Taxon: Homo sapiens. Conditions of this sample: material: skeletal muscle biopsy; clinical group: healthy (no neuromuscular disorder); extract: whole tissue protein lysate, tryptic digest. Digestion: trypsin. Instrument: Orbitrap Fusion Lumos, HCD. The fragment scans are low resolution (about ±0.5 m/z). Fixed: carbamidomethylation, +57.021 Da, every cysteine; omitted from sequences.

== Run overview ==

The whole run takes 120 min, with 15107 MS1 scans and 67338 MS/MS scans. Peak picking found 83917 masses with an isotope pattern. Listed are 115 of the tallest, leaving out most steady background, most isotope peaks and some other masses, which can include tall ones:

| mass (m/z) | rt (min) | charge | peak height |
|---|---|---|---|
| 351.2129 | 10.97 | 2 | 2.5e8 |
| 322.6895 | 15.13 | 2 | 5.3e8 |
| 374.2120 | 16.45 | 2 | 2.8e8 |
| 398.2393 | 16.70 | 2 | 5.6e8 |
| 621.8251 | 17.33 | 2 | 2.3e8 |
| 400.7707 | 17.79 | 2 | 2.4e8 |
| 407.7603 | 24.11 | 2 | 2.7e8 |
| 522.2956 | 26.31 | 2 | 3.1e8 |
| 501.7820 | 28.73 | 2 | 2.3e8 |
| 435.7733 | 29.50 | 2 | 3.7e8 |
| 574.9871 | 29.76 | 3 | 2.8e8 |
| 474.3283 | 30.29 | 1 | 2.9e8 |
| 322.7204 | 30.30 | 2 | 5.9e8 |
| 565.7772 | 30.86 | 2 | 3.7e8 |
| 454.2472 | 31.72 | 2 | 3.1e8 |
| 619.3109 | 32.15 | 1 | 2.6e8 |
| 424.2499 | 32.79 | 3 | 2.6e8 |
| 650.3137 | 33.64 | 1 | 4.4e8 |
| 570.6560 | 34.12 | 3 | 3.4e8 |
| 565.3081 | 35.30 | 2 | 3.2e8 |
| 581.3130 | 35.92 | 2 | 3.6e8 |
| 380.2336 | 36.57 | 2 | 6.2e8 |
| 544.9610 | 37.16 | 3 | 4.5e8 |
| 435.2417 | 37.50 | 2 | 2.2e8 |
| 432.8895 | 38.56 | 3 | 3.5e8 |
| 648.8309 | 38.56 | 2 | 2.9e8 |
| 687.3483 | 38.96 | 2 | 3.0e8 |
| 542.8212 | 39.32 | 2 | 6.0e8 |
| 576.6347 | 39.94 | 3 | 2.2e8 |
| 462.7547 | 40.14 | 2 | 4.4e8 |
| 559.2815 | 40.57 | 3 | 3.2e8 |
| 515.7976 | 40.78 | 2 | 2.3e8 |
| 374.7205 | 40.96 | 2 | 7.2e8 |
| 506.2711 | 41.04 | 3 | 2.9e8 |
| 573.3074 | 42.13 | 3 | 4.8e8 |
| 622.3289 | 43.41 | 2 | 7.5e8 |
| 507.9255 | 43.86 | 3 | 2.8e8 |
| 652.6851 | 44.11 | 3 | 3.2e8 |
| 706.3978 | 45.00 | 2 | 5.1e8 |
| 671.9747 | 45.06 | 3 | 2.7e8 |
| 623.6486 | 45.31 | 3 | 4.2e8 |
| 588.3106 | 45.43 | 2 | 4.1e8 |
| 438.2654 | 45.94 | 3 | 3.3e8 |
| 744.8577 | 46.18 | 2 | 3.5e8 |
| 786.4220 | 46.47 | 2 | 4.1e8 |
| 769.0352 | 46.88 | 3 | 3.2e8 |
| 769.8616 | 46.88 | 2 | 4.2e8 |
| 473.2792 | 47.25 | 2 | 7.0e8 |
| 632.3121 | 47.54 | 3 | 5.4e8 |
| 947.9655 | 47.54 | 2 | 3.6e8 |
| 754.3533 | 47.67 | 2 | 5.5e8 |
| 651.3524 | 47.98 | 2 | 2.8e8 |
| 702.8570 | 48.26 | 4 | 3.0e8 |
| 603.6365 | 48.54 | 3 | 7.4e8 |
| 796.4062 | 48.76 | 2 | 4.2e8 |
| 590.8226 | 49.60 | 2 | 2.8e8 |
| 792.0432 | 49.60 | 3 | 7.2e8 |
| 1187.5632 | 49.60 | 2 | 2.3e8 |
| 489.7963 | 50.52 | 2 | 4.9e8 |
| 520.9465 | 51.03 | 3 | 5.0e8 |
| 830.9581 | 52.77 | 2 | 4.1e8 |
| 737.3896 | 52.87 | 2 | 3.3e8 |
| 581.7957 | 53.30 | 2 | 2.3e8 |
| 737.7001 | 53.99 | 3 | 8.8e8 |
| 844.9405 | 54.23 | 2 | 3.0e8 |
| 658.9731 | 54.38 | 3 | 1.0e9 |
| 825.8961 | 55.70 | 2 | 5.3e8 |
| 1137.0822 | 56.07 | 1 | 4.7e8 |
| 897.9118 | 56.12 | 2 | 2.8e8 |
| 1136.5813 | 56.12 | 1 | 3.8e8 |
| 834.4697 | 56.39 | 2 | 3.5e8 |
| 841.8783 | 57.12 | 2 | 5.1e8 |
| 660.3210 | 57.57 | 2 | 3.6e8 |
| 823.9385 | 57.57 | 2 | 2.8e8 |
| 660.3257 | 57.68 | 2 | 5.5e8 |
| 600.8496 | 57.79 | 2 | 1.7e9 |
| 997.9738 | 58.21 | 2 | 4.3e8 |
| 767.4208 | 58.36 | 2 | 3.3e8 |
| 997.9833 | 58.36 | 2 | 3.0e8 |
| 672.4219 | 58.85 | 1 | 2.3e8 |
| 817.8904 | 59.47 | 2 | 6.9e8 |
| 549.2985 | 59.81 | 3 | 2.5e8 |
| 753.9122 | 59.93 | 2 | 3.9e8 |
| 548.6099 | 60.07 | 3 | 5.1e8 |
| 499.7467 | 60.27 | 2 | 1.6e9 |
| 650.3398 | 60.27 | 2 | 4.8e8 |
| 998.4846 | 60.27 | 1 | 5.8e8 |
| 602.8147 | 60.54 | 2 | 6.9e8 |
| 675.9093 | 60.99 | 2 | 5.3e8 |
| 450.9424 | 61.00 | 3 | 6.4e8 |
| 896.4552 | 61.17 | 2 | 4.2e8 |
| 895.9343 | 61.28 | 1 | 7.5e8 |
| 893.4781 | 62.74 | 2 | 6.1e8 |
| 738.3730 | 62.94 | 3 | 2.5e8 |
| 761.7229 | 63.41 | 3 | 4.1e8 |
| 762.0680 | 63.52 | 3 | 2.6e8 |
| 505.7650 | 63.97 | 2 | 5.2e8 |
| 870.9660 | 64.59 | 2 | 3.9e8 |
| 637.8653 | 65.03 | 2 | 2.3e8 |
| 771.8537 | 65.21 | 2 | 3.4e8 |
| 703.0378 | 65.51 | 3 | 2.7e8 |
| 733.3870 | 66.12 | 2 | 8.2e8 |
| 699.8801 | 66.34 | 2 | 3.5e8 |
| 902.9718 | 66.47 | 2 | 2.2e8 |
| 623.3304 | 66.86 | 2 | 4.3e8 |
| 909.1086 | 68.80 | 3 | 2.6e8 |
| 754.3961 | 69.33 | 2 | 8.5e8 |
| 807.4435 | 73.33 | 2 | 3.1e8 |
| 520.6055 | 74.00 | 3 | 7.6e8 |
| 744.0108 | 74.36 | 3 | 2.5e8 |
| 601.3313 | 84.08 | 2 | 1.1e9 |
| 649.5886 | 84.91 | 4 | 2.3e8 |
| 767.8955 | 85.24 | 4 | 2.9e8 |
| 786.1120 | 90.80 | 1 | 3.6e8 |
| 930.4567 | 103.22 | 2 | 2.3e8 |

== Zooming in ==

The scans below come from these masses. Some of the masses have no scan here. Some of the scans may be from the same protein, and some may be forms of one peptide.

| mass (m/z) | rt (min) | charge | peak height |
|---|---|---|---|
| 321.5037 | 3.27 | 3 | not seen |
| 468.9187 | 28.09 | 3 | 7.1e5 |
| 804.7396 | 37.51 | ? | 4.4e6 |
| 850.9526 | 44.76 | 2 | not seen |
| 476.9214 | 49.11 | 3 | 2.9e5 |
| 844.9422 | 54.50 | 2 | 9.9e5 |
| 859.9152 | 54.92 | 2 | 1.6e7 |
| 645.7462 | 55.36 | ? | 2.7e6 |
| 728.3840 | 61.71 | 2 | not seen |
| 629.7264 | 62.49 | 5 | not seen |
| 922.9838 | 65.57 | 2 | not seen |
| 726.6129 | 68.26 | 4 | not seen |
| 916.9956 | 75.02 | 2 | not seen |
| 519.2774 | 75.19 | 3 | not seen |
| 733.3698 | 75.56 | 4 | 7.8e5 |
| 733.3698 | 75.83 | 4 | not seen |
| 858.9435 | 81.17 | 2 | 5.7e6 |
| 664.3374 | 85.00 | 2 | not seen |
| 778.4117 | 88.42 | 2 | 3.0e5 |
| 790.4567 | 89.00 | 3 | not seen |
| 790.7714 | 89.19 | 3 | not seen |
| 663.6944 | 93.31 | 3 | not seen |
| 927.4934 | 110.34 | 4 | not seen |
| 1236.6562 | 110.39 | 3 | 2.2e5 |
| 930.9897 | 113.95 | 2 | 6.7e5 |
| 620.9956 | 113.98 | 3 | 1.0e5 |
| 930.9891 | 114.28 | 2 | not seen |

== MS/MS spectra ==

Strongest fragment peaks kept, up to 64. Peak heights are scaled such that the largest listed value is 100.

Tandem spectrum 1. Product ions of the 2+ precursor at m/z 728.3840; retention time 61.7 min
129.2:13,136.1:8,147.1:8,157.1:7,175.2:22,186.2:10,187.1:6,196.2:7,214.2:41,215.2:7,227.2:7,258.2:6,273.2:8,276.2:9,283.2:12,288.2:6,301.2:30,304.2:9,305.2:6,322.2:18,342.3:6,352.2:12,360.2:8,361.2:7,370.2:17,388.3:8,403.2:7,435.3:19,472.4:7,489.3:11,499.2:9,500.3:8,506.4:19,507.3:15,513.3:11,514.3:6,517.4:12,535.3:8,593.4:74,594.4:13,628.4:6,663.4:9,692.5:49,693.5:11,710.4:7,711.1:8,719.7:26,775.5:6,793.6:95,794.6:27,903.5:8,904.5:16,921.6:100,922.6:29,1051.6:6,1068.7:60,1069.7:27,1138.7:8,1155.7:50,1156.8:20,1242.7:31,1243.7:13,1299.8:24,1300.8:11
Candidates:
1) [Formyl]-KGSSFQTVSALFR, probability 0.75
2) K[Formyl]GSSFQTVSALFR, probability 0.15
Protein: Myosin-1 (MYH1, P12882) (or a close relative)
Fragment matches, taking the likeliest candidate: 129.2 a(1), 175.2 y(1), 186.2 a(2), 196.2 b(2)-H2O, 214.2 b(2), 273.2 a(3), 283.2 b(3)-H2O, 301.2 b(3), 304.2 y(2)-H2O, 322.2 y(2), 360.2 a(4), 370.2 b(4)-H2O, 388.3 b(4), 435.3 y(3), 489.3 y(4)-NH3, 506.4 y(4), 517.4 b(5)-H2O, 535.3 b(5), 593.4 y(5), 594.4 y(5)+i, 663.4 b(6), 692.5 y(6), 693.5 y(6)+i, 719.7 p-H2O²⁺, 775.5 y(7)-H2O, 793.6 y(7), 794.6 y(7)+i, 903.5 y(8)-H2O, 904.5 y(8)-NH3, 921.6 y(8), 922.6 y(8)+i, 1051.6 y(9)-NH3, 1068.7 y(9), 1069.7 y(9)+i, 1138.7 y(10)-NH3, 1155.7 y(10), 1156.8 y(10)+i, 1242.7 y(11), 1243.7 y(11)+i, 1299.8 y(12), 1300.8 y(12)+i

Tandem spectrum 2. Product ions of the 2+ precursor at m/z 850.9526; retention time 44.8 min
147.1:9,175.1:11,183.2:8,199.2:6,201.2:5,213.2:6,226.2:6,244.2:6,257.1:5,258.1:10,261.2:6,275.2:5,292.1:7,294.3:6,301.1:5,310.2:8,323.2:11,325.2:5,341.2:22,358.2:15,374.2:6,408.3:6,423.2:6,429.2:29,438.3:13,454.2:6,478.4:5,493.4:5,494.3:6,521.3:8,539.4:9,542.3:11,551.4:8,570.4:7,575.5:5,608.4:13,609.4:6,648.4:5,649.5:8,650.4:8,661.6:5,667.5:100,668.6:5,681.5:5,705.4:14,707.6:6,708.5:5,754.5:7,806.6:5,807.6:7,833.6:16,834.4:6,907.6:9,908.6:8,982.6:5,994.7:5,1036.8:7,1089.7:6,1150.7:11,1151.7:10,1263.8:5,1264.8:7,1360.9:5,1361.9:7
Candidates:
1) N[Ammonia-loss]KDPLNETVVGLYQK, probability 0.40
2) NKDPLN[Ammonia-loss]ETVVGLYQK, probability 0.30
Protein: Myosin-1 (MYH1, P12882) (or a close relative), if the peptide is right
Fragment matches, taking the likeliest candidate: 147.1 y(1), 226.2 b(2), 257.1 y(2)-H2O, 258.1 y(2)-NH3, 275.2 y(2), 323.2 b(3)-H2O, 341.2 b(3), 438.3 b(4) or y(3), 551.4 b(5) or y(4), 608.4 y(5), 609.4 y(5)+i, 648.4 b(6)-NH3, 707.6 y(6), 806.6 y(7), 907.6 y(8), 1150.7 y(10) or b(11), 1360.9 y(12)

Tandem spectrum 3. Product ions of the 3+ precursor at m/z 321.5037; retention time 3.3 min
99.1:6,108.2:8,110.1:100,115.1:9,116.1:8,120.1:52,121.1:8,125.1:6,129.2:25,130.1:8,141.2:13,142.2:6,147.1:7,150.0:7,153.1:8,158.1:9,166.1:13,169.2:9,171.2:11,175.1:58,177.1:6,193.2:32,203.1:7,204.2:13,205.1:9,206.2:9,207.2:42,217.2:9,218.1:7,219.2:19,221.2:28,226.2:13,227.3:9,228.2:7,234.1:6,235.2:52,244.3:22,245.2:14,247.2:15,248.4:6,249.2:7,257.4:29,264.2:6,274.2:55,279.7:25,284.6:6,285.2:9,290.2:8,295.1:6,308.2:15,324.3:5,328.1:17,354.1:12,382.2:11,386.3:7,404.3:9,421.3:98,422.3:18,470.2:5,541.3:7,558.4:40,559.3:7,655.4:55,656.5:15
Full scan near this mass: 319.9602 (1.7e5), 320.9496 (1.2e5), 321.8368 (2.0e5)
Candidates:
1) ST[Dehydrated]HPHFVR, probability 0.55
2) S[Dehydrated]THPHFVR, probability 0.30
Protein: Myosin-1 (MYH1, P12882) (or a close relative)
Fragment matches, taking the likeliest candidate: 110.1 Imm-H, 120.1 Imm-F, 153.1 b(2)-H2O, 171.2 b(2), 175.1 y(1), 203.1 b(4)²⁺, 274.2 y(2), 279.7 y(4)²⁺, 290.2 b(3)-H2O, 308.2 b(3), 328.1 y(5)²⁺, 404.3 y(3)-NH3, 421.3 y(3), 422.3 y(3)+i, 558.4 y(4), 559.3 y(4)+i, 655.4 y(5), 656.5 y(5)+i

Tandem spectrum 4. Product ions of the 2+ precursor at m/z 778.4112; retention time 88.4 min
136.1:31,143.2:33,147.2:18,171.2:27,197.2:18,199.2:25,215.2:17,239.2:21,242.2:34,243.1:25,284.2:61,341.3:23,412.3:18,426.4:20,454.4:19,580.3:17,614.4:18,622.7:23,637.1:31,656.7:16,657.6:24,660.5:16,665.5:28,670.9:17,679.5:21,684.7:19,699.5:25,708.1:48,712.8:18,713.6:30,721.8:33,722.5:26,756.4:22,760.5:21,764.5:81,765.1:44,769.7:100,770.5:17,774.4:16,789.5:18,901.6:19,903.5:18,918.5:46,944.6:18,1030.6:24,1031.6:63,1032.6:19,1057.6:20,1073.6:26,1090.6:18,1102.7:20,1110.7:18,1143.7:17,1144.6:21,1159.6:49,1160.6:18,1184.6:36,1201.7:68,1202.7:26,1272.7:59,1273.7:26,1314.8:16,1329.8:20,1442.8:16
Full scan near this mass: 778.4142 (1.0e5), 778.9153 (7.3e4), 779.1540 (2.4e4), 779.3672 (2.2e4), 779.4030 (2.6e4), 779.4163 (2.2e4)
Candidates:
1) AGLLGLLEEMRD[Dehydrated]EK, probability 0.60
2) AGLLGLLEEMRDE[Dehydrated]K, probability 0.20
Protein: Myosin-1 (MYH1, P12882) (or a close relative), if the peptide is right
Fragment matches, taking the likeliest candidate: 147.2 y(1), 242.2 b(3), 412.3 b(5), 660.5 y(5), 769.7 p-H2O²⁺, 789.5 y(6), 918.5 y(7), 1031.6 y(8), 1032.6 y(8)+i, 1144.6 y(9), 1201.7 y(10), 1202.7 y(10)+i, 1314.8 y(11)

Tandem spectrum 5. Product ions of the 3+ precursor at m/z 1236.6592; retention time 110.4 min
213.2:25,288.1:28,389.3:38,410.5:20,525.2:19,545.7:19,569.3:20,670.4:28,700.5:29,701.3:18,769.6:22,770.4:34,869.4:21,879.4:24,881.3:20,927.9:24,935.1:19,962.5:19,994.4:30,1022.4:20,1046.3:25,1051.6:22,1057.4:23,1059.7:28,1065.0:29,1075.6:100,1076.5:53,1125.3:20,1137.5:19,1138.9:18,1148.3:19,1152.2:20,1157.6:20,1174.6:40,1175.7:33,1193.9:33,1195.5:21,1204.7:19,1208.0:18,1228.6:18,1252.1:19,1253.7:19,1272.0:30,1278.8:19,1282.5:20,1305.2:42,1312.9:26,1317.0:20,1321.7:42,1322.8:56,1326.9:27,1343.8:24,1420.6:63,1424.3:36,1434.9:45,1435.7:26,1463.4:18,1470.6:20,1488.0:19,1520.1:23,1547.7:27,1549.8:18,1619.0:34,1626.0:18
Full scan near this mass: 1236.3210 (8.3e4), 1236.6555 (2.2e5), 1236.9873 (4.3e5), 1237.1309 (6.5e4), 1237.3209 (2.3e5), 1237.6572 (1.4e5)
Candidates:
1) DPLNETVVGLYQKSAMKTLALLFVGATGAEAEAGGGK picked at isotope +1, probability 0.65
2) DPLNETVVGLYQ[Deamidated]KSAMKTLALLFVGATGAEAEAGGGK, probability 0.10
Protein: Myosin-1 (MYH1, P12882), if the peptide is right
Fragment matches, taking the likeliest candidate: 213.2 b(2), 389.3 y(5), 569.3 b(5), 670.4 b(6), 700.5 y(8)-H2O, 769.6 b(7), 1075.6 y(13), 1076.5 y(13)+i, 1137.5 b(21)²⁺, 1157.6 y(14)-NH3, 1174.6 y(14), 1175.7 y(14)+i, 1193.9 b(22)²⁺, 1253.7 y(26)²⁺, 1317.0 b(24)²⁺, 1321.7 y(15), 1420.6 y(29)²⁺, 1434.9 y(16), 1435.7 y(16)+i, 1619.0 y(18)

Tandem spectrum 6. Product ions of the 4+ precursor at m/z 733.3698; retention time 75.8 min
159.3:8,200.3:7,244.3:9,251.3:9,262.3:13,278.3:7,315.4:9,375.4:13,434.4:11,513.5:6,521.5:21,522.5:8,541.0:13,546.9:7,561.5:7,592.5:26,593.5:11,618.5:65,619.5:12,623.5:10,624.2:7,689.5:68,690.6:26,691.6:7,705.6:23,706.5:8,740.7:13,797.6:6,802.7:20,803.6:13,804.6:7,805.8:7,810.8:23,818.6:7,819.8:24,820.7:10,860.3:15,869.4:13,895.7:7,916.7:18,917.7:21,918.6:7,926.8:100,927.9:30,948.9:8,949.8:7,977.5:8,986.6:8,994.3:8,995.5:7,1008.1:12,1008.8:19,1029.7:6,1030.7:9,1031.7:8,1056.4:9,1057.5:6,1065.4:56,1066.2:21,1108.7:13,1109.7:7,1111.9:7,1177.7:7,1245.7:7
Candidates:
1) GK[Formyl]PEAHFSLIHYAGTVDYNIAGWLDK, probability 0.30
2) [Formyl]-GKPEAHFSLIHYAGTVDYNIAGWLDK, probability 0.20
3) GKPEAHFS[Formyl]LIHYAGTVDYNIAGWLDK, probability 0.10
Protein: Myosin-1 (MYH1, P12882), if the peptide is right
Fragment matches, taking the likeliest candidate: 159.3 Imm-W, 244.3 y(2)-H2O, 262.3 y(2), 375.4 y(3), 561.5 y(4), 618.5 y(5), 619.5 y(5)+i, 623.5 b(11)²⁺, 689.5 y(6), 690.6 y(6)+i, 740.7 b(13)²⁺, 802.7 y(7), 803.6 y(7)+i, 810.8 b(15)-H2O²⁺, 819.8 b(15)²⁺, 860.3 b(16)-H2O²⁺, 869.4 b(16)²⁺, 916.7 y(8), 917.7 b(17)-H2O²⁺, 926.8 b(17)²⁺, 977.5 b(9)-H2O, 1008.1 b(18)²⁺, 1065.4 b(19)²⁺, 1108.7 b(10), 1109.7 b(10)+i, 1177.7 y(10)-NH3, 1245.7 b(11)

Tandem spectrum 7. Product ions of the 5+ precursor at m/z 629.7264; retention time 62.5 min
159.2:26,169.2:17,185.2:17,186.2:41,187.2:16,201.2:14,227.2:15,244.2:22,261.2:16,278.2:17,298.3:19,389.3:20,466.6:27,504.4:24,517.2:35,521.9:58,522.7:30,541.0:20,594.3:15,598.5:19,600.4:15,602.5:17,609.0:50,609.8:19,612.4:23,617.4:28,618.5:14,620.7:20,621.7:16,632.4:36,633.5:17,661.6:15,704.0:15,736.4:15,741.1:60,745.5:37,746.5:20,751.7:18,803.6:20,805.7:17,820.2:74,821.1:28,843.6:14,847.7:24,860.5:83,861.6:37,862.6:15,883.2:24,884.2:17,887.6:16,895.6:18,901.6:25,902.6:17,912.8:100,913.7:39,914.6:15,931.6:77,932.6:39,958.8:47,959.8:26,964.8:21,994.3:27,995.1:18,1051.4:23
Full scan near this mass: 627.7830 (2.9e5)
Candidates:
1) GKPEAHFSLIHYAGTVDYNIAGWLDKNK, probability 0.99
Protein: Myosin-1 (MYH1, P12882)
Fragment matches: 159.2 Imm-W, 169.2 b(2)-NH3, 186.2 b(2), 244.2 y(2)-NH3, 261.2 y(2), 389.3 y(3), 466.6 y(8)²⁺, 504.4 y(4), 541.0 b(10)²⁺, 609.0 b(17)³⁺, 617.4 y(5), 618.5 y(5)+i, 661.6 y(11)²⁺, 803.6 y(6), 805.7 b(15)²⁺, 843.6 b(23)³⁺ or y(7)-NH3, 847.7 y(15)²⁺, 860.5 y(7), 861.6 y(7)+i, 883.2 y(16)²⁺, 912.8 b(17)²⁺, 931.6 y(8), 932.6 y(8)+i, 964.8 y(17)²⁺, 994.3 b(18)²⁺, 1051.4 b(19)²⁺

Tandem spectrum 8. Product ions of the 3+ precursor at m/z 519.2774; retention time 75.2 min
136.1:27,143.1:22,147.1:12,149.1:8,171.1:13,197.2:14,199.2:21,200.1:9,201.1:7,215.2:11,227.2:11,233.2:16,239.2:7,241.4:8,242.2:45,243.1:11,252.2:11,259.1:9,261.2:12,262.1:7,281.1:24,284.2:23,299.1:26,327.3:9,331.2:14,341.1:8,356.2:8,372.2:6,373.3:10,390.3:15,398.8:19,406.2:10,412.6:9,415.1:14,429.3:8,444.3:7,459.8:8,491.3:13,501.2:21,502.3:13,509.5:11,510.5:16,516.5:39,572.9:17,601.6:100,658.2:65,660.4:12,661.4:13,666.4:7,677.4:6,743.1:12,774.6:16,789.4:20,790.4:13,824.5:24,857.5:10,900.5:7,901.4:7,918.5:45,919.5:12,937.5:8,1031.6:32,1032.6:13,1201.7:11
Candidates:
1) AGLLGLLEEMRD[Dehydrated]EK, probability 0.70
2) AGLLGLLEEMRDE[Dehydrated]K, probability 0.15
Protein: Myosin-1 (MYH1, P12882) (or a close relative)
Fragment matches, taking the likeliest candidate: 147.1 y(1), 242.2 b(3), 259.1 y(2)-NH3, 327.3 a(4), 356.2 y(3)-NH3, 373.3 y(3), 459.8 y(7)²⁺, 516.5 y(8)²⁺, 572.9 y(9)²⁺, 601.6 y(10)²⁺, 658.2 y(11)²⁺, 660.4 y(5), 743.1 y(13)²⁺, 789.4 y(6), 790.4 y(6)+i, 900.5 y(7)-H2O, 918.5 y(7), 919.5 y(7)+i, 1031.6 y(8), 1032.6 y(8)+i, 1201.7 y(10)

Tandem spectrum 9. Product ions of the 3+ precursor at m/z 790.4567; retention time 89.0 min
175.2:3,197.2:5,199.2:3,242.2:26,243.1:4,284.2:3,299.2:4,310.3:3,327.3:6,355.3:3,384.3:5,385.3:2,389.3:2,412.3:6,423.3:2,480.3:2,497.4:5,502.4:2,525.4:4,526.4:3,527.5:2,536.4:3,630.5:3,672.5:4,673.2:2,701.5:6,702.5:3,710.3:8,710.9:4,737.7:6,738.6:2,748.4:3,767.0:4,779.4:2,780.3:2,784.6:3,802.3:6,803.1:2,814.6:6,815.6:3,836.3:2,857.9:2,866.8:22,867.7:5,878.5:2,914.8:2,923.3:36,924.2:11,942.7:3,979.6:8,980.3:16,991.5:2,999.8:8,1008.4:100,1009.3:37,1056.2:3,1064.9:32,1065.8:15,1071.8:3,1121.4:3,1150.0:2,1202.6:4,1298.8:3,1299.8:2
Candidates:
1) AGLLGLLEEMRDEKLAQLITR, probability 0.45
2) AGLLGLLEEMRDEKLAQIITR, probability 0.45
Protein: Myosin-1 (MYH1, P12882) (or a close relative)
Fragment matches, taking the likeliest candidate: 175.2 y(1), 242.2 b(3), 327.3 a(4), 355.3 b(4), 389.3 y(3), 412.3 b(5), 497.4 a(6), 502.4 y(4), 525.4 b(6), 536.4 y(9)²⁺, 630.5 y(5), 701.5 y(6), 702.5 y(6)+i, 737.7 y(12)²⁺, 814.6 y(7), 815.6 y(7)+i, 866.8 y(14)²⁺, 878.5 b(9)-H2O, 923.3 y(15)²⁺, 942.7 y(8), 979.6 y(16)²⁺, 999.8 y(17)-NH3²⁺, 1008.4 y(17)²⁺, 1064.9 y(18)²⁺, 1071.8 y(9), 1298.8 b(12), 1299.8 b(12)+i

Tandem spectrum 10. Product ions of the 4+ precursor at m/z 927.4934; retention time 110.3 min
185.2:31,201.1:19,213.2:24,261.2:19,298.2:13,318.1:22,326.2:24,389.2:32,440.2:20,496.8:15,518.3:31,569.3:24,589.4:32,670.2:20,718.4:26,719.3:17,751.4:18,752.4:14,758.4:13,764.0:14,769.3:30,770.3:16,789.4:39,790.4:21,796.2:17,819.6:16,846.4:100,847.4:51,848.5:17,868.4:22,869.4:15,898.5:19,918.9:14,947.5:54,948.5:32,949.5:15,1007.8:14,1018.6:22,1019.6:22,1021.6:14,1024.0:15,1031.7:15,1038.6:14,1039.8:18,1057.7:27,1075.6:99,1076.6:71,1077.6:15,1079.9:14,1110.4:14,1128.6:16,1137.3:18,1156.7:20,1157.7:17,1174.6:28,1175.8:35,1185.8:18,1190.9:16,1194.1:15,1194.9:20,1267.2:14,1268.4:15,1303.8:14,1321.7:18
Candidates:
1) DPLNETVVGLYQKSAMKTLALLFVGATGAEAEAGGGK, probability 0.99
Protein: Myosin-1 (MYH1, P12882)
Fragment matches: 185.2 a(2), 213.2 b(2), 261.2 y(3), 298.2 a(3), 318.1 y(4), 326.2 b(3), 389.2 y(5), 440.2 b(4), 518.3 y(6), 569.3 b(5), 589.4 y(7), 718.4 y(8), 751.4 b(7)-H2O, 769.3 b(7), 770.3 b(7)+i, 789.4 y(9), 790.4 y(9)+i, 846.4 y(10), 847.4 y(10)+i, 868.4 b(8), 869.4 b(8)+i, 947.5 y(11), 948.5 y(11)+i, 1018.6 y(12), 1021.6 b(10)-NH3, 1038.6 b(10), 1075.6 y(13), 1076.6 y(13)+i, 1137.3 b(21)²⁺, 1174.6 y(14), 1267.2 b(23)²⁺, 1321.7 y(15)

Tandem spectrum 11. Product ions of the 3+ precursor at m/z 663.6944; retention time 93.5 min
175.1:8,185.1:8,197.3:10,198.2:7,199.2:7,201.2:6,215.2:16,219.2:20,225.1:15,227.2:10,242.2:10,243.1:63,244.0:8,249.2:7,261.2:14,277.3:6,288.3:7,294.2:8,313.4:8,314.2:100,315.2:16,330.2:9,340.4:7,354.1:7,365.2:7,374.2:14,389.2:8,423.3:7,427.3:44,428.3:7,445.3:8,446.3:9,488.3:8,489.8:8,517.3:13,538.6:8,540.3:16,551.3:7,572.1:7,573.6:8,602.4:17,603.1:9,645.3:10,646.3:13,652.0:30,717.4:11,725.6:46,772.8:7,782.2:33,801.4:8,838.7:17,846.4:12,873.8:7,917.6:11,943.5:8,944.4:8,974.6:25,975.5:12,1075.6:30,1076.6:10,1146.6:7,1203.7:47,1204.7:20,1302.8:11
Candidates:
1) [Formyl]-TLALLFVGATGAEAEAGGGKK, probability 0.85
Protein: Myosin-1 (MYH1, P12882)
Fragment matches: 215.2 a(2), 225.1 b(2)-H2O, 243.1 b(2), 314.2 b(3), 389.2 y(4), 427.3 b(4), 446.3 y(5), 517.3 y(6), 538.6 y(12)²⁺, 540.3 b(5), 602.4 y(14)²⁺, 646.3 y(7), 652.0 y(15)²⁺, 717.4 y(8), 725.6 y(16)²⁺, 782.2 y(17)²⁺, 838.7 y(18)²⁺, 846.4 y(9), 917.6 y(10), 974.6 y(11), 975.5 y(11)+i, 1075.6 y(12), 1076.6 y(12)+i, 1146.6 y(13), 1203.7 y(14), 1204.7 y(14)+i, 1302.8 y(15)

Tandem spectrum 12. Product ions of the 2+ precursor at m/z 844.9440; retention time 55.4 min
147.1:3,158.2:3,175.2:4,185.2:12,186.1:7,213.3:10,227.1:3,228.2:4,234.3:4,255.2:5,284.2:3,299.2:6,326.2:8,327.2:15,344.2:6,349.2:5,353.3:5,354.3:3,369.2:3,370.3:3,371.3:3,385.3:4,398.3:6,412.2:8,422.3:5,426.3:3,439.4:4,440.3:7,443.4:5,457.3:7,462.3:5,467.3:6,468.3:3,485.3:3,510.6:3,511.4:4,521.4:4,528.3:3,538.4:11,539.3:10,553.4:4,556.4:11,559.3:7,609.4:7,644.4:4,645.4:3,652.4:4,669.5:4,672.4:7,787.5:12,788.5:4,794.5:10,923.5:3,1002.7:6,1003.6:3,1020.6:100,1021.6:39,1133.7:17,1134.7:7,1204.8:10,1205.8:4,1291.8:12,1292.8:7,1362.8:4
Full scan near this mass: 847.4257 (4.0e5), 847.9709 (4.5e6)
Candidates:
1) VLNASAIPEGQFIDSK, probability 0.99
Protein: Myosin-1 (MYH1, P12882) (or a close relative)
Fragment matches: 147.1 y(1), 185.2 a(2), 213.3 b(2), 234.3 y(2), 327.2 b(3), 349.2 y(3), 370.3 a(4), 398.3 b(4), 457.3 a(5), 462.3 y(4), 467.3 b(5)-H2O, 485.3 b(5), 528.3 a(6), 538.4 b(6)-H2O, 556.4 b(6), 609.4 y(5), 652.4 b(7)-NH3, 669.5 b(7), 794.5 y(7), 923.5 y(8), 1002.7 y(9)-H2O, 1020.6 y(9), 1021.6 y(9)+i, 1133.7 y(10), 1134.7 y(10)+i, 1204.8 y(11), 1205.8 y(11)+i, 1291.8 y(12), 1292.8 y(12)+i, 1362.8 y(13)

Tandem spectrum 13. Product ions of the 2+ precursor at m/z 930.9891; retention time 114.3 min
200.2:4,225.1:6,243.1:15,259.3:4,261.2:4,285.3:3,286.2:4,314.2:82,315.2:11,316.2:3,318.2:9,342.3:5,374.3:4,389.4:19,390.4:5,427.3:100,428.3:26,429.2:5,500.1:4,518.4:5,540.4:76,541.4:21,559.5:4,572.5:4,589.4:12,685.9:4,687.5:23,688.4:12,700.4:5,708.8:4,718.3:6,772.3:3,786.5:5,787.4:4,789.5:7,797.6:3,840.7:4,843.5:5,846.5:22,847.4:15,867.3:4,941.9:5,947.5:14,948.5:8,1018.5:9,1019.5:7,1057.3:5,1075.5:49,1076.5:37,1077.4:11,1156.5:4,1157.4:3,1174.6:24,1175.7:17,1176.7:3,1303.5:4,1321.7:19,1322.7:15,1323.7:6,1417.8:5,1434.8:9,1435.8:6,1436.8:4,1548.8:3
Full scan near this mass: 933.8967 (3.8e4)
Against scan 11, the neutral mass is about 128.10 Da lighter. Recurring here: scan 11's b(2), b(3), b(4) and b(5). Moved by the same mass: scan 11's y(4) to 261.2 (y(3) here), y(5) to 318.2 (y(4) here), y(6) to 389.4 (y(5) here), y(7) to 518.4 (y(6) here), y(8) to 589.4 (y(7) here).
Candidates:
1) [Formyl]-TLALLFVGATGAEAEAGGGK, probability 0.90
Protein: Myosin-1 (MYH1, P12882)
Fragment matches: 225.1 b(2)-H2O, 243.1 b(2), 261.2 y(3), 286.2 a(3), 314.2 b(3), 318.2 y(4), 389.4 y(5), 390.4 y(5)+i, 427.3 b(4), 428.3 b(4)+i, 518.4 y(6), 540.4 b(5), 541.4 b(5)+i, 589.4 y(7), 687.5 b(6), 688.4 b(6)+i, 700.4 y(8)-H2O, 718.3 y(8), 786.5 b(7), 789.5 y(9), 843.5 b(8), 846.5 y(10), 847.4 y(10)+i, 947.5 y(11), 948.5 y(11)+i, 1018.5 y(12), 1019.5 y(12)+i, 1075.5 y(13), 1076.5 y(13)+i, 1156.5 y(14)-H2O, 1157.4 y(14)-H2O+i, 1174.6 y(14), 1175.7 y(14)+i, 1321.7 y(15), 1322.7 y(15)+i, 1417.8 y(16)-NH3, 1434.8 y(16), 1435.8 y(16)+i

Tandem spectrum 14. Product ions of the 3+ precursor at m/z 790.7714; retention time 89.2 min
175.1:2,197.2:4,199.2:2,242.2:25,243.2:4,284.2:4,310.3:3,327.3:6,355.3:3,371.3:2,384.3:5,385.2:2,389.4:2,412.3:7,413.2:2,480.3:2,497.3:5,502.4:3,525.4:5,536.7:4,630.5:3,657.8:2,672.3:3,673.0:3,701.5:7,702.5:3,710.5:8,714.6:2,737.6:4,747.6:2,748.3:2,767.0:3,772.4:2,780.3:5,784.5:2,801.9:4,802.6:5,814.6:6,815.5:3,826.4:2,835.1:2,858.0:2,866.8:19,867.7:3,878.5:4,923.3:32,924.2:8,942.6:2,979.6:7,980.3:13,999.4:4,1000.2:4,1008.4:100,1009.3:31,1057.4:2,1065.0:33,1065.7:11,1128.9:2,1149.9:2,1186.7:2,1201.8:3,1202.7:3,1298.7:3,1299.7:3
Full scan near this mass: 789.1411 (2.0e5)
Candidates:
1) AGLLGLLEEMR[Deamidated]DEKLAQLITR, probability 0.30
2) AGLLGLLEEMR[Deamidated]DEKLAQIITR, probability 0.30
3) AGLLGLLEEMRDEKLAQLITR picked at isotope +1, probability 0.15
Protein: Myosin-1 (MYH1, P12882) (or a close relative), if the peptide is right
Fragment matches, taking the likeliest candidate: 175.1 y(1), 242.2 b(3), 327.3 a(4), 355.3 b(4), 371.3 y(3)-H2O, 389.4 y(3), 412.3 b(5), 413.2 b(5)+i, 497.3 a(6), 502.4 y(4), 525.4 b(6), 630.5 y(5), 701.5 y(6), 702.5 y(6)+i, 802.6 y(13)²⁺, 814.6 y(7), 815.5 y(7)+i, 866.8 y(14)²⁺, 878.5 b(9)-H2O, 923.3 y(15)²⁺, 942.6 y(8), 980.3 y(16)²⁺, 1008.4 y(17)²⁺, 1065.0 y(18)²⁺, 1186.7 y(10)

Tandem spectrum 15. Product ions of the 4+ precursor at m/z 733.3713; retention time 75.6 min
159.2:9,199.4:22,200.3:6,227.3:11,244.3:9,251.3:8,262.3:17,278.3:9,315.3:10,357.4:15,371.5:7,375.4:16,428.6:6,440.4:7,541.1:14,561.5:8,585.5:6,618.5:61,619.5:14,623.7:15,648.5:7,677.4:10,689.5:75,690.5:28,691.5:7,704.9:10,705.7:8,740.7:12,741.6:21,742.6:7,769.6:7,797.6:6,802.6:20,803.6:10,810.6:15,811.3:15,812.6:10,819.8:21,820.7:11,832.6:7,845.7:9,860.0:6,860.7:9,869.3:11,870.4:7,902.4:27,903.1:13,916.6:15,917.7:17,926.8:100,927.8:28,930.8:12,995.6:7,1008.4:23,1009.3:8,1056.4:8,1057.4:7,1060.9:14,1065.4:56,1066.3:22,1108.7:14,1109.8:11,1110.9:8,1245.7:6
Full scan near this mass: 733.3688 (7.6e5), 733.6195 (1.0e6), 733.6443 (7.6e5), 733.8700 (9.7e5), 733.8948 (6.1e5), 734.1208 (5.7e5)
Candidates:
1) [Formyl]-GKPEAHFSLIHYAGTVDYNIAGWLDK, probability 0.50
2) GK[Formyl]PEAHFSLIHYAGTVDYNIAGWLDK, probability 0.20
Protein: Myosin-1 (MYH1, P12882), if the peptide is right
Fragment matches, taking the likeliest candidate: 159.2 Imm-W, 244.3 y(2)-H2O, 262.3 y(2), 357.4 y(3)-H2O, 375.4 y(3), 440.4 b(4), 561.5 y(4), 618.5 y(5), 619.5 y(5)+i, 623.7 b(11)²⁺, 648.5 b(6), 689.5 y(6), 690.5 y(6)+i, 704.9 b(12)²⁺, 740.7 b(13)²⁺, 802.6 y(7), 803.6 y(7)+i, 810.6 b(15)-H2O²⁺, 819.8 b(15)²⁺, 860.0 b(16)-H2O²⁺, 869.3 b(16)²⁺, 903.1 y(16)-H2O²⁺, 916.6 y(8), 917.7 b(17)-H2O²⁺, 926.8 b(17)²⁺, 995.6 b(9), 1008.4 b(18)²⁺, 1065.4 b(19)²⁺, 1108.7 b(10), 1109.8 b(10)+i, 1245.7 b(11)

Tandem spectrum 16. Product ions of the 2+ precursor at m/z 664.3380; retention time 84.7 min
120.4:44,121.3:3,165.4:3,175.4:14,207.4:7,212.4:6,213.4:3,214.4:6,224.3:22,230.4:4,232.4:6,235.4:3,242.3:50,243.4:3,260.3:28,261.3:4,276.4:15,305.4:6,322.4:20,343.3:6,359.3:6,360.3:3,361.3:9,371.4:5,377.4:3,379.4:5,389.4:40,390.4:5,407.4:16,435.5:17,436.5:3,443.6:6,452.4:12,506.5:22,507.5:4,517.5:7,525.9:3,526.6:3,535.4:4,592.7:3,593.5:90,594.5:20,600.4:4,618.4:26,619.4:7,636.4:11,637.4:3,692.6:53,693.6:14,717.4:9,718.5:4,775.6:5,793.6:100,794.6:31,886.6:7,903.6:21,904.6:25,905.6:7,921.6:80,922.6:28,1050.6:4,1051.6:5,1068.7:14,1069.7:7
Candidates:
1) [Formyl]-GSSFQTVSALFR, probability 0.70
2) GSS[Formyl]FQTVSALFR, probability 0.15
Protein: Myosin-1 (MYH1, P12882) (or a close relative)
Fragment matches, taking the likeliest candidate: 120.4 Imm-F, 175.4 y(1), 232.4 a(3), 242.3 b(3)-H2O, 260.3 b(3), 305.4 y(2)-NH3, 322.4 y(2), 379.4 a(4), 389.4 b(4)-H2O, 390.4 b(4)-H2O+i, 407.4 b(4), 435.5 y(3), 436.5 y(3)+i, 452.4 y(8)-H2O²⁺, 506.5 y(4), 517.5 b(5)-H2O, 535.4 b(5), 593.5 y(5), 594.5 y(5)+i, 618.4 b(6)-H2O, 636.4 b(6), 637.4 b(6)+i, 692.6 y(6), 693.6 y(6)+i, 717.4 b(7)-H2O, 775.6 y(7)-H2O, 793.6 y(7), 794.6 y(7)+i, 903.6 y(8)-H2O, 904.6 y(8)-NH3, 905.6 y(8)-NH3+i, 921.6 y(8), 922.6 y(8)+i, 1050.6 y(9)-H2O, 1051.6 y(9)-NH3, 1068.7 y(9), 1069.7 y(9)+i

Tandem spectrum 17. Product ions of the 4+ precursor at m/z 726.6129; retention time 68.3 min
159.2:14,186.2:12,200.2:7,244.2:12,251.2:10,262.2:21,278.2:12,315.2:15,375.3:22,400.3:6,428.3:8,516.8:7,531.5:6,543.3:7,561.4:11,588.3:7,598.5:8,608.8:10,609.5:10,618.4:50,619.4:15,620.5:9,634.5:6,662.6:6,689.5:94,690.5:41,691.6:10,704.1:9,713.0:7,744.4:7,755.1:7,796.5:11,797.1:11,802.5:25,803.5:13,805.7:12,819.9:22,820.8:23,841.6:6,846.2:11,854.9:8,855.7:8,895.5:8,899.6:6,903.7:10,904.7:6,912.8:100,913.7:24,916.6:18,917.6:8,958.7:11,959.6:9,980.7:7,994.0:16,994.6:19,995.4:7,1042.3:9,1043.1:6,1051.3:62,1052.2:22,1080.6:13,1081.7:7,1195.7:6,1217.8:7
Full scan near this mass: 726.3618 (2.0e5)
Compared with scan 7, this peptide measures about 241.17 Da lighter. Shared peaks include scan 7's b(2), b(15)²⁺, b(18)²⁺ and b(19)²⁺.
Candidates:
1) GKPEAHFSLIHYAGTVDYN[Deamidated]IAGWLDK, probability 0.75
2) GKPEAHFSLIHYAGTVDYNIAGWLDK picked at isotope +1, probability 0.10
Protein: Myosin-1 (MYH1, P12882)
Fragment matches, taking the likeliest candidate: 159.2 Imm-W, 186.2 b(2), 244.2 y(2)-H2O, 262.2 y(2), 375.3 y(3), 543.3 y(4)-H2O, 561.4 y(4), 598.5 y(10)²⁺, 608.8 y(16)³⁺ or b(17)³⁺, 609.5 b(11)²⁺, 618.4 y(5), 619.4 y(5)+i, 689.5 y(6), 690.5 y(6)+i, 755.1 b(14)²⁺, 796.5 b(15)-H2O²⁺, 802.5 y(7), 803.5 y(7)+i, 805.7 b(15)²⁺, 846.2 b(16)-H2O²⁺, 854.9 b(16)²⁺, 899.6 y(8)-H2O, 903.7 b(17)-H2O²⁺ or y(16)-H2O²⁺, 912.8 y(16)²⁺ or b(17)²⁺, 994.0 b(18)²⁺, 1051.3 b(19)²⁺, 1080.6 y(9) or b(10), 1195.7 y(10), 1217.8 b(11)

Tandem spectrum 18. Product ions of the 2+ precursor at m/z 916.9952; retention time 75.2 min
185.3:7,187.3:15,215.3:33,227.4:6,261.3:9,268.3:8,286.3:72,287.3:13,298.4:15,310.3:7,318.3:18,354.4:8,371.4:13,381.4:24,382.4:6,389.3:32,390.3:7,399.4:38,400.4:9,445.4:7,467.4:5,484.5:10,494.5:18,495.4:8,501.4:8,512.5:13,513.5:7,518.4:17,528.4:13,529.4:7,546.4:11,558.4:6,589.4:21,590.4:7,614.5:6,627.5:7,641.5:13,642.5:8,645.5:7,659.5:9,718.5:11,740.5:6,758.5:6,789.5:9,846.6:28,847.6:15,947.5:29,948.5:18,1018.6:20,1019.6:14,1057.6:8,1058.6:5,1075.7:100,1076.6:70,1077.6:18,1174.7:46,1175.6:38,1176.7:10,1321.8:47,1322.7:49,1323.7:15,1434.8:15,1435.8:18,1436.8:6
Against scan 13, the neutral mass is about 27.99 Da lighter. Shared peaks include scan 13's y(9), y(10), y(11), y(12), y(13), y(14), y(15) and y(16). Moved by the same mass: scan 13's b(2) to 215.3, b(3) to 286.3, b(4) to 399.4, b(5) to 512.5, b(6) to 659.5.
Candidates:
1) TLALLFVGATGAEAEAGGGK, probability 0.99
Protein: Myosin-1 (MYH1, P12882)
Fragment matches: 187.3 a(2), 215.3 b(2), 261.3 y(3), 268.3 b(3)-H2O, 286.3 b(3), 318.3 y(4), 371.4 a(4) or y(5)-H2O, 381.4 b(4)-H2O, 389.3 y(5), 390.3 y(5)+i, 399.4 b(4), 400.4 b(4)+i, 484.5 a(5), 494.5 b(5)-H2O, 495.4 b(5)-H2O+i, 512.5 b(5), 518.4 y(6), 589.4 y(7), 590.4 y(7)+i, 641.5 b(6)-H2O, 659.5 b(6), 718.5 y(8), 740.5 b(7)-H2O, 758.5 b(7), 789.5 y(9), 846.6 y(10), 847.6 y(10)+i, 947.5 y(11), 948.5 y(11)+i, 1018.6 y(12), 1019.6 y(12)+i, 1057.6 y(13)-H2O, 1075.7 y(13), 1076.6 y(13)+i, 1174.7 y(14), 1175.6 y(14)+i, 1321.8 y(15), 1322.7 y(15)+i, 1434.8 y(16)

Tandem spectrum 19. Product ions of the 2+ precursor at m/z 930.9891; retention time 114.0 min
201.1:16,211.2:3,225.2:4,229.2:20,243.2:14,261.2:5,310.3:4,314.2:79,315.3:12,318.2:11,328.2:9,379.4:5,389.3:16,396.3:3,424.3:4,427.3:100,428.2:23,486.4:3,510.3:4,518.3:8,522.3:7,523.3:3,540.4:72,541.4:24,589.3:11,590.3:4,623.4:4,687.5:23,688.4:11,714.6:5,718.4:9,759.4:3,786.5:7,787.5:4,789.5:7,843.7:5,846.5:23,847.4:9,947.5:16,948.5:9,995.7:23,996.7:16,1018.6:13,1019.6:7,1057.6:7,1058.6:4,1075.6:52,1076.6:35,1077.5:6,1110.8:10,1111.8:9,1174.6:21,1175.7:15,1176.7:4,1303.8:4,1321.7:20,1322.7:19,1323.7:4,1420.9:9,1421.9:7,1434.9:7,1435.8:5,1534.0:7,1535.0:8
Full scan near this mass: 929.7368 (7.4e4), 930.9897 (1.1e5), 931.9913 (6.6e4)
The same precursor as scan 13 and at about the same time. Recurring here: scan 13's y(9), y(10), y(11), y(12), y(13), y(14), y(15) and y(16).
Candidates:
1) [Formyl]-TLALLFVGATGAEAEAGGGK, probability 0.90
Protein: Myosin-1 (MYH1, P12882)
Fragment matches: 225.2 b(2)-H2O, 243.2 b(2), 261.2 y(3), 314.2 b(3), 318.2 y(4), 389.3 y(5), 427.3 b(4), 428.2 b(4)+i, 518.3 y(6), 522.3 b(5)-H2O, 540.4 b(5), 541.4 b(5)+i, 589.3 y(7), 590.3 y(7)+i, 687.5 b(6), 688.4 b(6)+i, 718.4 y(8), 786.5 b(7), 787.5 b(7)+i, 789.5 y(9), 843.7 b(8), 846.5 y(10), 847.4 y(10)+i, 947.5 y(11), 948.5 y(11)+i, 1018.6 y(12), 1019.6 y(12)+i, 1057.6 y(13)-H2O, 1075.6 y(13), 1076.6 y(13)+i, 1174.6 y(14), 1175.7 y(14)+i, 1303.8 y(15)-H2O, 1321.7 y(15), 1322.7 y(15)+i, 1434.9 y(16), 1435.8 y(16)+i

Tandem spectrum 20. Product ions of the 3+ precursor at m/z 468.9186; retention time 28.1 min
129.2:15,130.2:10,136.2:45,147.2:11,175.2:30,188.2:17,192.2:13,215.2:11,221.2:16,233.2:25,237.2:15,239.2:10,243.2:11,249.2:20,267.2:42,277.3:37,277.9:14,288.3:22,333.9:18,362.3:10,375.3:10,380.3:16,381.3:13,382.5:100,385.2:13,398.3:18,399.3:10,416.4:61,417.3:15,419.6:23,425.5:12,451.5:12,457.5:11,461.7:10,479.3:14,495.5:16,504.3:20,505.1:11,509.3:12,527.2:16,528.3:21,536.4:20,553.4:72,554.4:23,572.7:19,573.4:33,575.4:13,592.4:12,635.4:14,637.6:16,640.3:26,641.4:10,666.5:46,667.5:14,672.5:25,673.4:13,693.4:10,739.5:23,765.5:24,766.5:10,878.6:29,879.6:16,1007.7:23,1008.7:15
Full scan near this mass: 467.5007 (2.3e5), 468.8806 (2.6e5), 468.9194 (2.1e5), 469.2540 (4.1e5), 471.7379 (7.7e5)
Candidates:
1) MEHELVLHQLR, probability 0.99
Protein: Myosin-1 (MYH1, P12882) (or a close relative)
Fragment matches: 175.2 y(1), 233.2 a(2), 243.2 b(2)-H2O, 277.3 y(4)²⁺, 288.3 y(2), 333.9 y(5)²⁺, 382.5 y(9)³⁺, 398.3 b(3) or y(3)-H2O, 416.4 y(3), 417.3 y(3)+i, 495.5 b(8)²⁺ or y(8)-H2O²⁺, 504.3 y(8)²⁺, 509.3 b(4)-H2O, 527.2 b(4), 536.4 y(4)-NH3, 553.4 y(4), 554.4 y(4)+i, 637.6 y(10)²⁺, 640.3 b(5), 641.4 b(5)+i, 666.5 y(5), 667.5 y(5)+i, 739.5 b(6), 765.5 y(6), 766.5 y(6)+i, 878.6 y(7), 879.6 y(7)+i, 1007.7 y(8), 1008.7 y(8)+i

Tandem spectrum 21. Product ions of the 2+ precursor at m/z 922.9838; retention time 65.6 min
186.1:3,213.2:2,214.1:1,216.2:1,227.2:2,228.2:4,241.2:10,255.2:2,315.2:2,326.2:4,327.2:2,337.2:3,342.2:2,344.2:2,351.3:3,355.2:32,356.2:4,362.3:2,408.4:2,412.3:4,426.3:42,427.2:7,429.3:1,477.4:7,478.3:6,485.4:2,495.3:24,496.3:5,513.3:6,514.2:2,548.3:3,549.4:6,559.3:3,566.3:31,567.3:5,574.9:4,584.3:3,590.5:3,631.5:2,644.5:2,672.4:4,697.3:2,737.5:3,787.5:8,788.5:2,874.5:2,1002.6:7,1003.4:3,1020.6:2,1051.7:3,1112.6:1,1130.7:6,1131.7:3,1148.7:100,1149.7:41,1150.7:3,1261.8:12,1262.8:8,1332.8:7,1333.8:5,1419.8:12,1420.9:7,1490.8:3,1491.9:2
Candidates:
1) [Formyl]-VLNASAIPEGQFIDSKK, probability 0.85
Protein: Myosin-1 (MYH1, P12882) (or a close relative)
Fragment matches: 213.2 a(2), 241.2 b(2), 337.2 b(3)-H2O, 355.2 b(3), 356.2 b(3)+i, 362.3 y(3), 408.4 b(4)-H2O, 426.3 b(4), 427.2 b(4)+i, 477.4 y(4), 485.4 a(5), 495.3 b(5)-H2O, 513.3 b(5), 514.2 b(5)+i, 566.3 b(6)-H2O, 574.9 y(10)²⁺, 584.3 b(6), 590.5 y(5), 631.5 y(11)²⁺, 737.5 y(6), 1051.7 y(9), 1130.7 y(10)-H2O, 1148.7 y(10), 1149.7 y(10)+i, 1261.8 y(11), 1262.8 y(11)+i, 1332.8 y(12), 1333.8 y(12)+i, 1419.8 y(13), 1420.9 y(13)+i, 1490.8 y(14), 1491.9 y(14)+i

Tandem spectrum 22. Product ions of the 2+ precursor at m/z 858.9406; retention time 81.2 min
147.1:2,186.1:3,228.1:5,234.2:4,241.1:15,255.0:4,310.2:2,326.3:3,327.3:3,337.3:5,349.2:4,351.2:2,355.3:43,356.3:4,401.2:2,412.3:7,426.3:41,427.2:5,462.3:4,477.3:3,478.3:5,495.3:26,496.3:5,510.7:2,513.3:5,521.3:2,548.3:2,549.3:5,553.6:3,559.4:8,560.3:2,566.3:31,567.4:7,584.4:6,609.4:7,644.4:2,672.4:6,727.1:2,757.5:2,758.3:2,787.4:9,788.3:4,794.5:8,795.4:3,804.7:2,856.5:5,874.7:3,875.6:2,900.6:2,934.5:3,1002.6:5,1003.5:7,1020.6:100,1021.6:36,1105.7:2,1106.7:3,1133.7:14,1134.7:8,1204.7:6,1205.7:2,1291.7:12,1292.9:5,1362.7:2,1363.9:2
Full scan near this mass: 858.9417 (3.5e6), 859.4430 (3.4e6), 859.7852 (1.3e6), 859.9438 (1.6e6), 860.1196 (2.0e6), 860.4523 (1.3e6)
Against scan 12, this peptide measures about 27.99 Da heavier. The peaks in common include scan 12's y(3), y(4), y(5), y(9), y(10), y(11), y(12) and y(13). Shifted by that mass: scan 12's b(2) to 241.1, b(3) to 355.3, b(4) to 426.3, b(5) to 513.3, b(6) to 584.4.
Candidates:
1) [Formyl]-VLNASAIPEGQFIDSK, probability 0.90
Protein: Myosin-1 (MYH1, P12882) (or a close relative)
Fragment matches: 147.1 y(1), 234.2 y(2), 241.1 b(2), 337.3 b(3)-H2O, 349.2 y(3), 355.3 b(3), 356.3 b(3)+i, 426.3 b(4), 427.2 b(4)+i, 462.3 y(4), 495.3 b(5)-H2O, 513.3 b(5), 566.3 b(6)-H2O, 584.4 b(6), 609.4 y(5), 794.5 y(7) or b(8), 1002.6 y(9)-H2O, 1003.5 y(9)-NH3, 1020.6 y(9), 1021.6 y(9)+i, 1133.7 y(10), 1134.7 y(10)+i, 1204.7 y(11), 1205.7 y(11)+i, 1291.7 y(12), 1292.9 y(12)+i, 1362.7 y(13), 1363.9 y(13)+i

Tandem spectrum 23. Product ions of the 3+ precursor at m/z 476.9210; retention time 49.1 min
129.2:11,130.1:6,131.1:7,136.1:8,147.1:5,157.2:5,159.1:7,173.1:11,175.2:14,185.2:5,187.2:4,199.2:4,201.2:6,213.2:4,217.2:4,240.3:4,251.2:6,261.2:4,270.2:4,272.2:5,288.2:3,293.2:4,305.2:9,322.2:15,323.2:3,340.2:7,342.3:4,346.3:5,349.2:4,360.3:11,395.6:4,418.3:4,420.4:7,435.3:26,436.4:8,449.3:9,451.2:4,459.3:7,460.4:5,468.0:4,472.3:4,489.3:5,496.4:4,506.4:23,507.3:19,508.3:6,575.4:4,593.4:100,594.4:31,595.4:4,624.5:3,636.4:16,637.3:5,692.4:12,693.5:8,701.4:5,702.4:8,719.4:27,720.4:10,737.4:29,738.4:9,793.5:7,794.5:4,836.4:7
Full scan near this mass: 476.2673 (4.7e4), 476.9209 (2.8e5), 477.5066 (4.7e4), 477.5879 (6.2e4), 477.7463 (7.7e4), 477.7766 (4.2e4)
Candidates:
1) KGSSFQ[Deamidated]TVSALFR, probability 0.98
Protein: Myosin-1 (MYH1, P12882) (or a close relative)
Fragment matches: 157.2 y(1)-H2O, 175.2 y(1), 305.2 y(2)-NH3, 322.2 y(2), 342.3 b(4)-H2O, 360.3 b(4), 435.3 y(3), 436.4 y(3)+i, 506.4 y(4), 593.4 y(5), 594.4 y(5)+i, 636.4 b(6), 637.3 b(6)+i, 692.4 y(6), 719.4 b(7)-H2O, 720.4 b(7)-H2O+i, 737.4 b(7), 738.4 b(7)+i, 793.5 y(7), 794.5 y(7)+i, 836.4 b(8)

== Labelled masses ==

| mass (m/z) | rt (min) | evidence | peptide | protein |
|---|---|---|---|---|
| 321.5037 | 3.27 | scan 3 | ST[Dehydrated]HPHFVR (site uncertain) | MYH1 (or a close relative) |
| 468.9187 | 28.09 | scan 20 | MEHELVLHQLR | MYH1 (or a close relative) |
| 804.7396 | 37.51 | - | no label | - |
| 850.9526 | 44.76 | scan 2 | N[Ammonia-loss]KDPLNETVVGLYQK (only a guess) | MYH1 (or a close relative), if the peptide is right |
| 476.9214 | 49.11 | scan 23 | KGSSFQ[Deamidated]TVSALFR | MYH1 (or a close relative) |
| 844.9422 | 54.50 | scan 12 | VLNASAIPEGQFIDSK | MYH1 (or a close relative) |
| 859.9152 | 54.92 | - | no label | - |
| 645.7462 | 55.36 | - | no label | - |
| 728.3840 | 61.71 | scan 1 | [Formyl]-KGSSFQTVSALFR (site uncertain) | MYH1 (or a close relative) |
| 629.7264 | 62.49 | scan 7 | GKPEAHFSLIHYAGTVDYNIAGWLDKNK | MYH1 |
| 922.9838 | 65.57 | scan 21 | [Formyl]-VLNASAIPEGQFIDSKK | MYH1 (or a close relative) |
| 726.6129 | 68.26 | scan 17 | GKPEAHFSLIHYAGTVDYN[Deamidated]IAGWLDK (uncertain) | MYH1 |
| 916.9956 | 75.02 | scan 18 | TLALLFVGATGAEAEAGGGK | MYH1 |
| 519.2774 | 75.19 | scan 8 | AGLLGLLEEMRD[Dehydrated]EK (site uncertain) | MYH1 (or a close relative) |
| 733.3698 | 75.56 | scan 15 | [Formyl]-GKPEAHFSLIHYAGTVDYNIAGWLDK (only a guess) | MYH1, if the peptide is right |
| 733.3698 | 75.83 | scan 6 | GK[Formyl]PEAHFSLIHYAGTVDYNIAGWLDK (only a guess) | MYH1, if the peptide is right |
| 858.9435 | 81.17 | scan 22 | [Formyl]-VLNASAIPEGQFIDSK | MYH1 (or a close relative) |
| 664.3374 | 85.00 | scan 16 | [Formyl]-GSSFQTVSALFR (site uncertain) | MYH1 (or a close relative) |
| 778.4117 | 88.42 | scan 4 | AGLLGLLEEMRD[Dehydrated]EK (uncertain) | MYH1 (or a close relative), if the peptide is right |
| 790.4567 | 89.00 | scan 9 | AGLLGLLEEMRDEKLAQLITR (I or L uncertain) | MYH1 (or a close relative) |
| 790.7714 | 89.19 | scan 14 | AGLLGLLEEMR[Deamidated]DEKLAQLITR (only a guess) | MYH1 (or a close relative), if the peptide is right |
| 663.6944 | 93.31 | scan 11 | [Formyl]-TLALLFVGATGAEAEAGGGKK | MYH1 |
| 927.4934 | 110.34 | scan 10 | DPLNETVVGLYQKSAMKTLALLFVGATGAEAEAGGGK | MYH1 |
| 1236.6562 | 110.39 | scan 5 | DPLNETVVGLYQKSAMKTLALLFVGATGAEAEAGGGK picked at isotope +1 (uncertain) | MYH1, if the peptide is right |
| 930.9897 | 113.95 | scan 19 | [Formyl]-TLALLFVGATGAEAEAGGGK | MYH1 |
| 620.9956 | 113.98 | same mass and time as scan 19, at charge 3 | [Formyl]-TLALLFVGATGAEAEAGGGK | MYH1 |
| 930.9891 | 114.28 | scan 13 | [Formyl]-TLALLFVGATGAEAEAGGGK | MYH1 |

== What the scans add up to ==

- Scans 1, 3, 7, 8, 9, 10, 11, 12, 13, 16, 17, 18, 19, 20, 21, 22 and 23: 13 peptides of Myosin-1 (MYH1, P12882). These scans cover residues 574-639, 644-656, 668-675, 688-698, 728-744 and 771-791 of its 1939 residues. 8 of the peptides could also come from a close relative. Scans 2, 4, 5, 6, 14 and 15 may belong here too.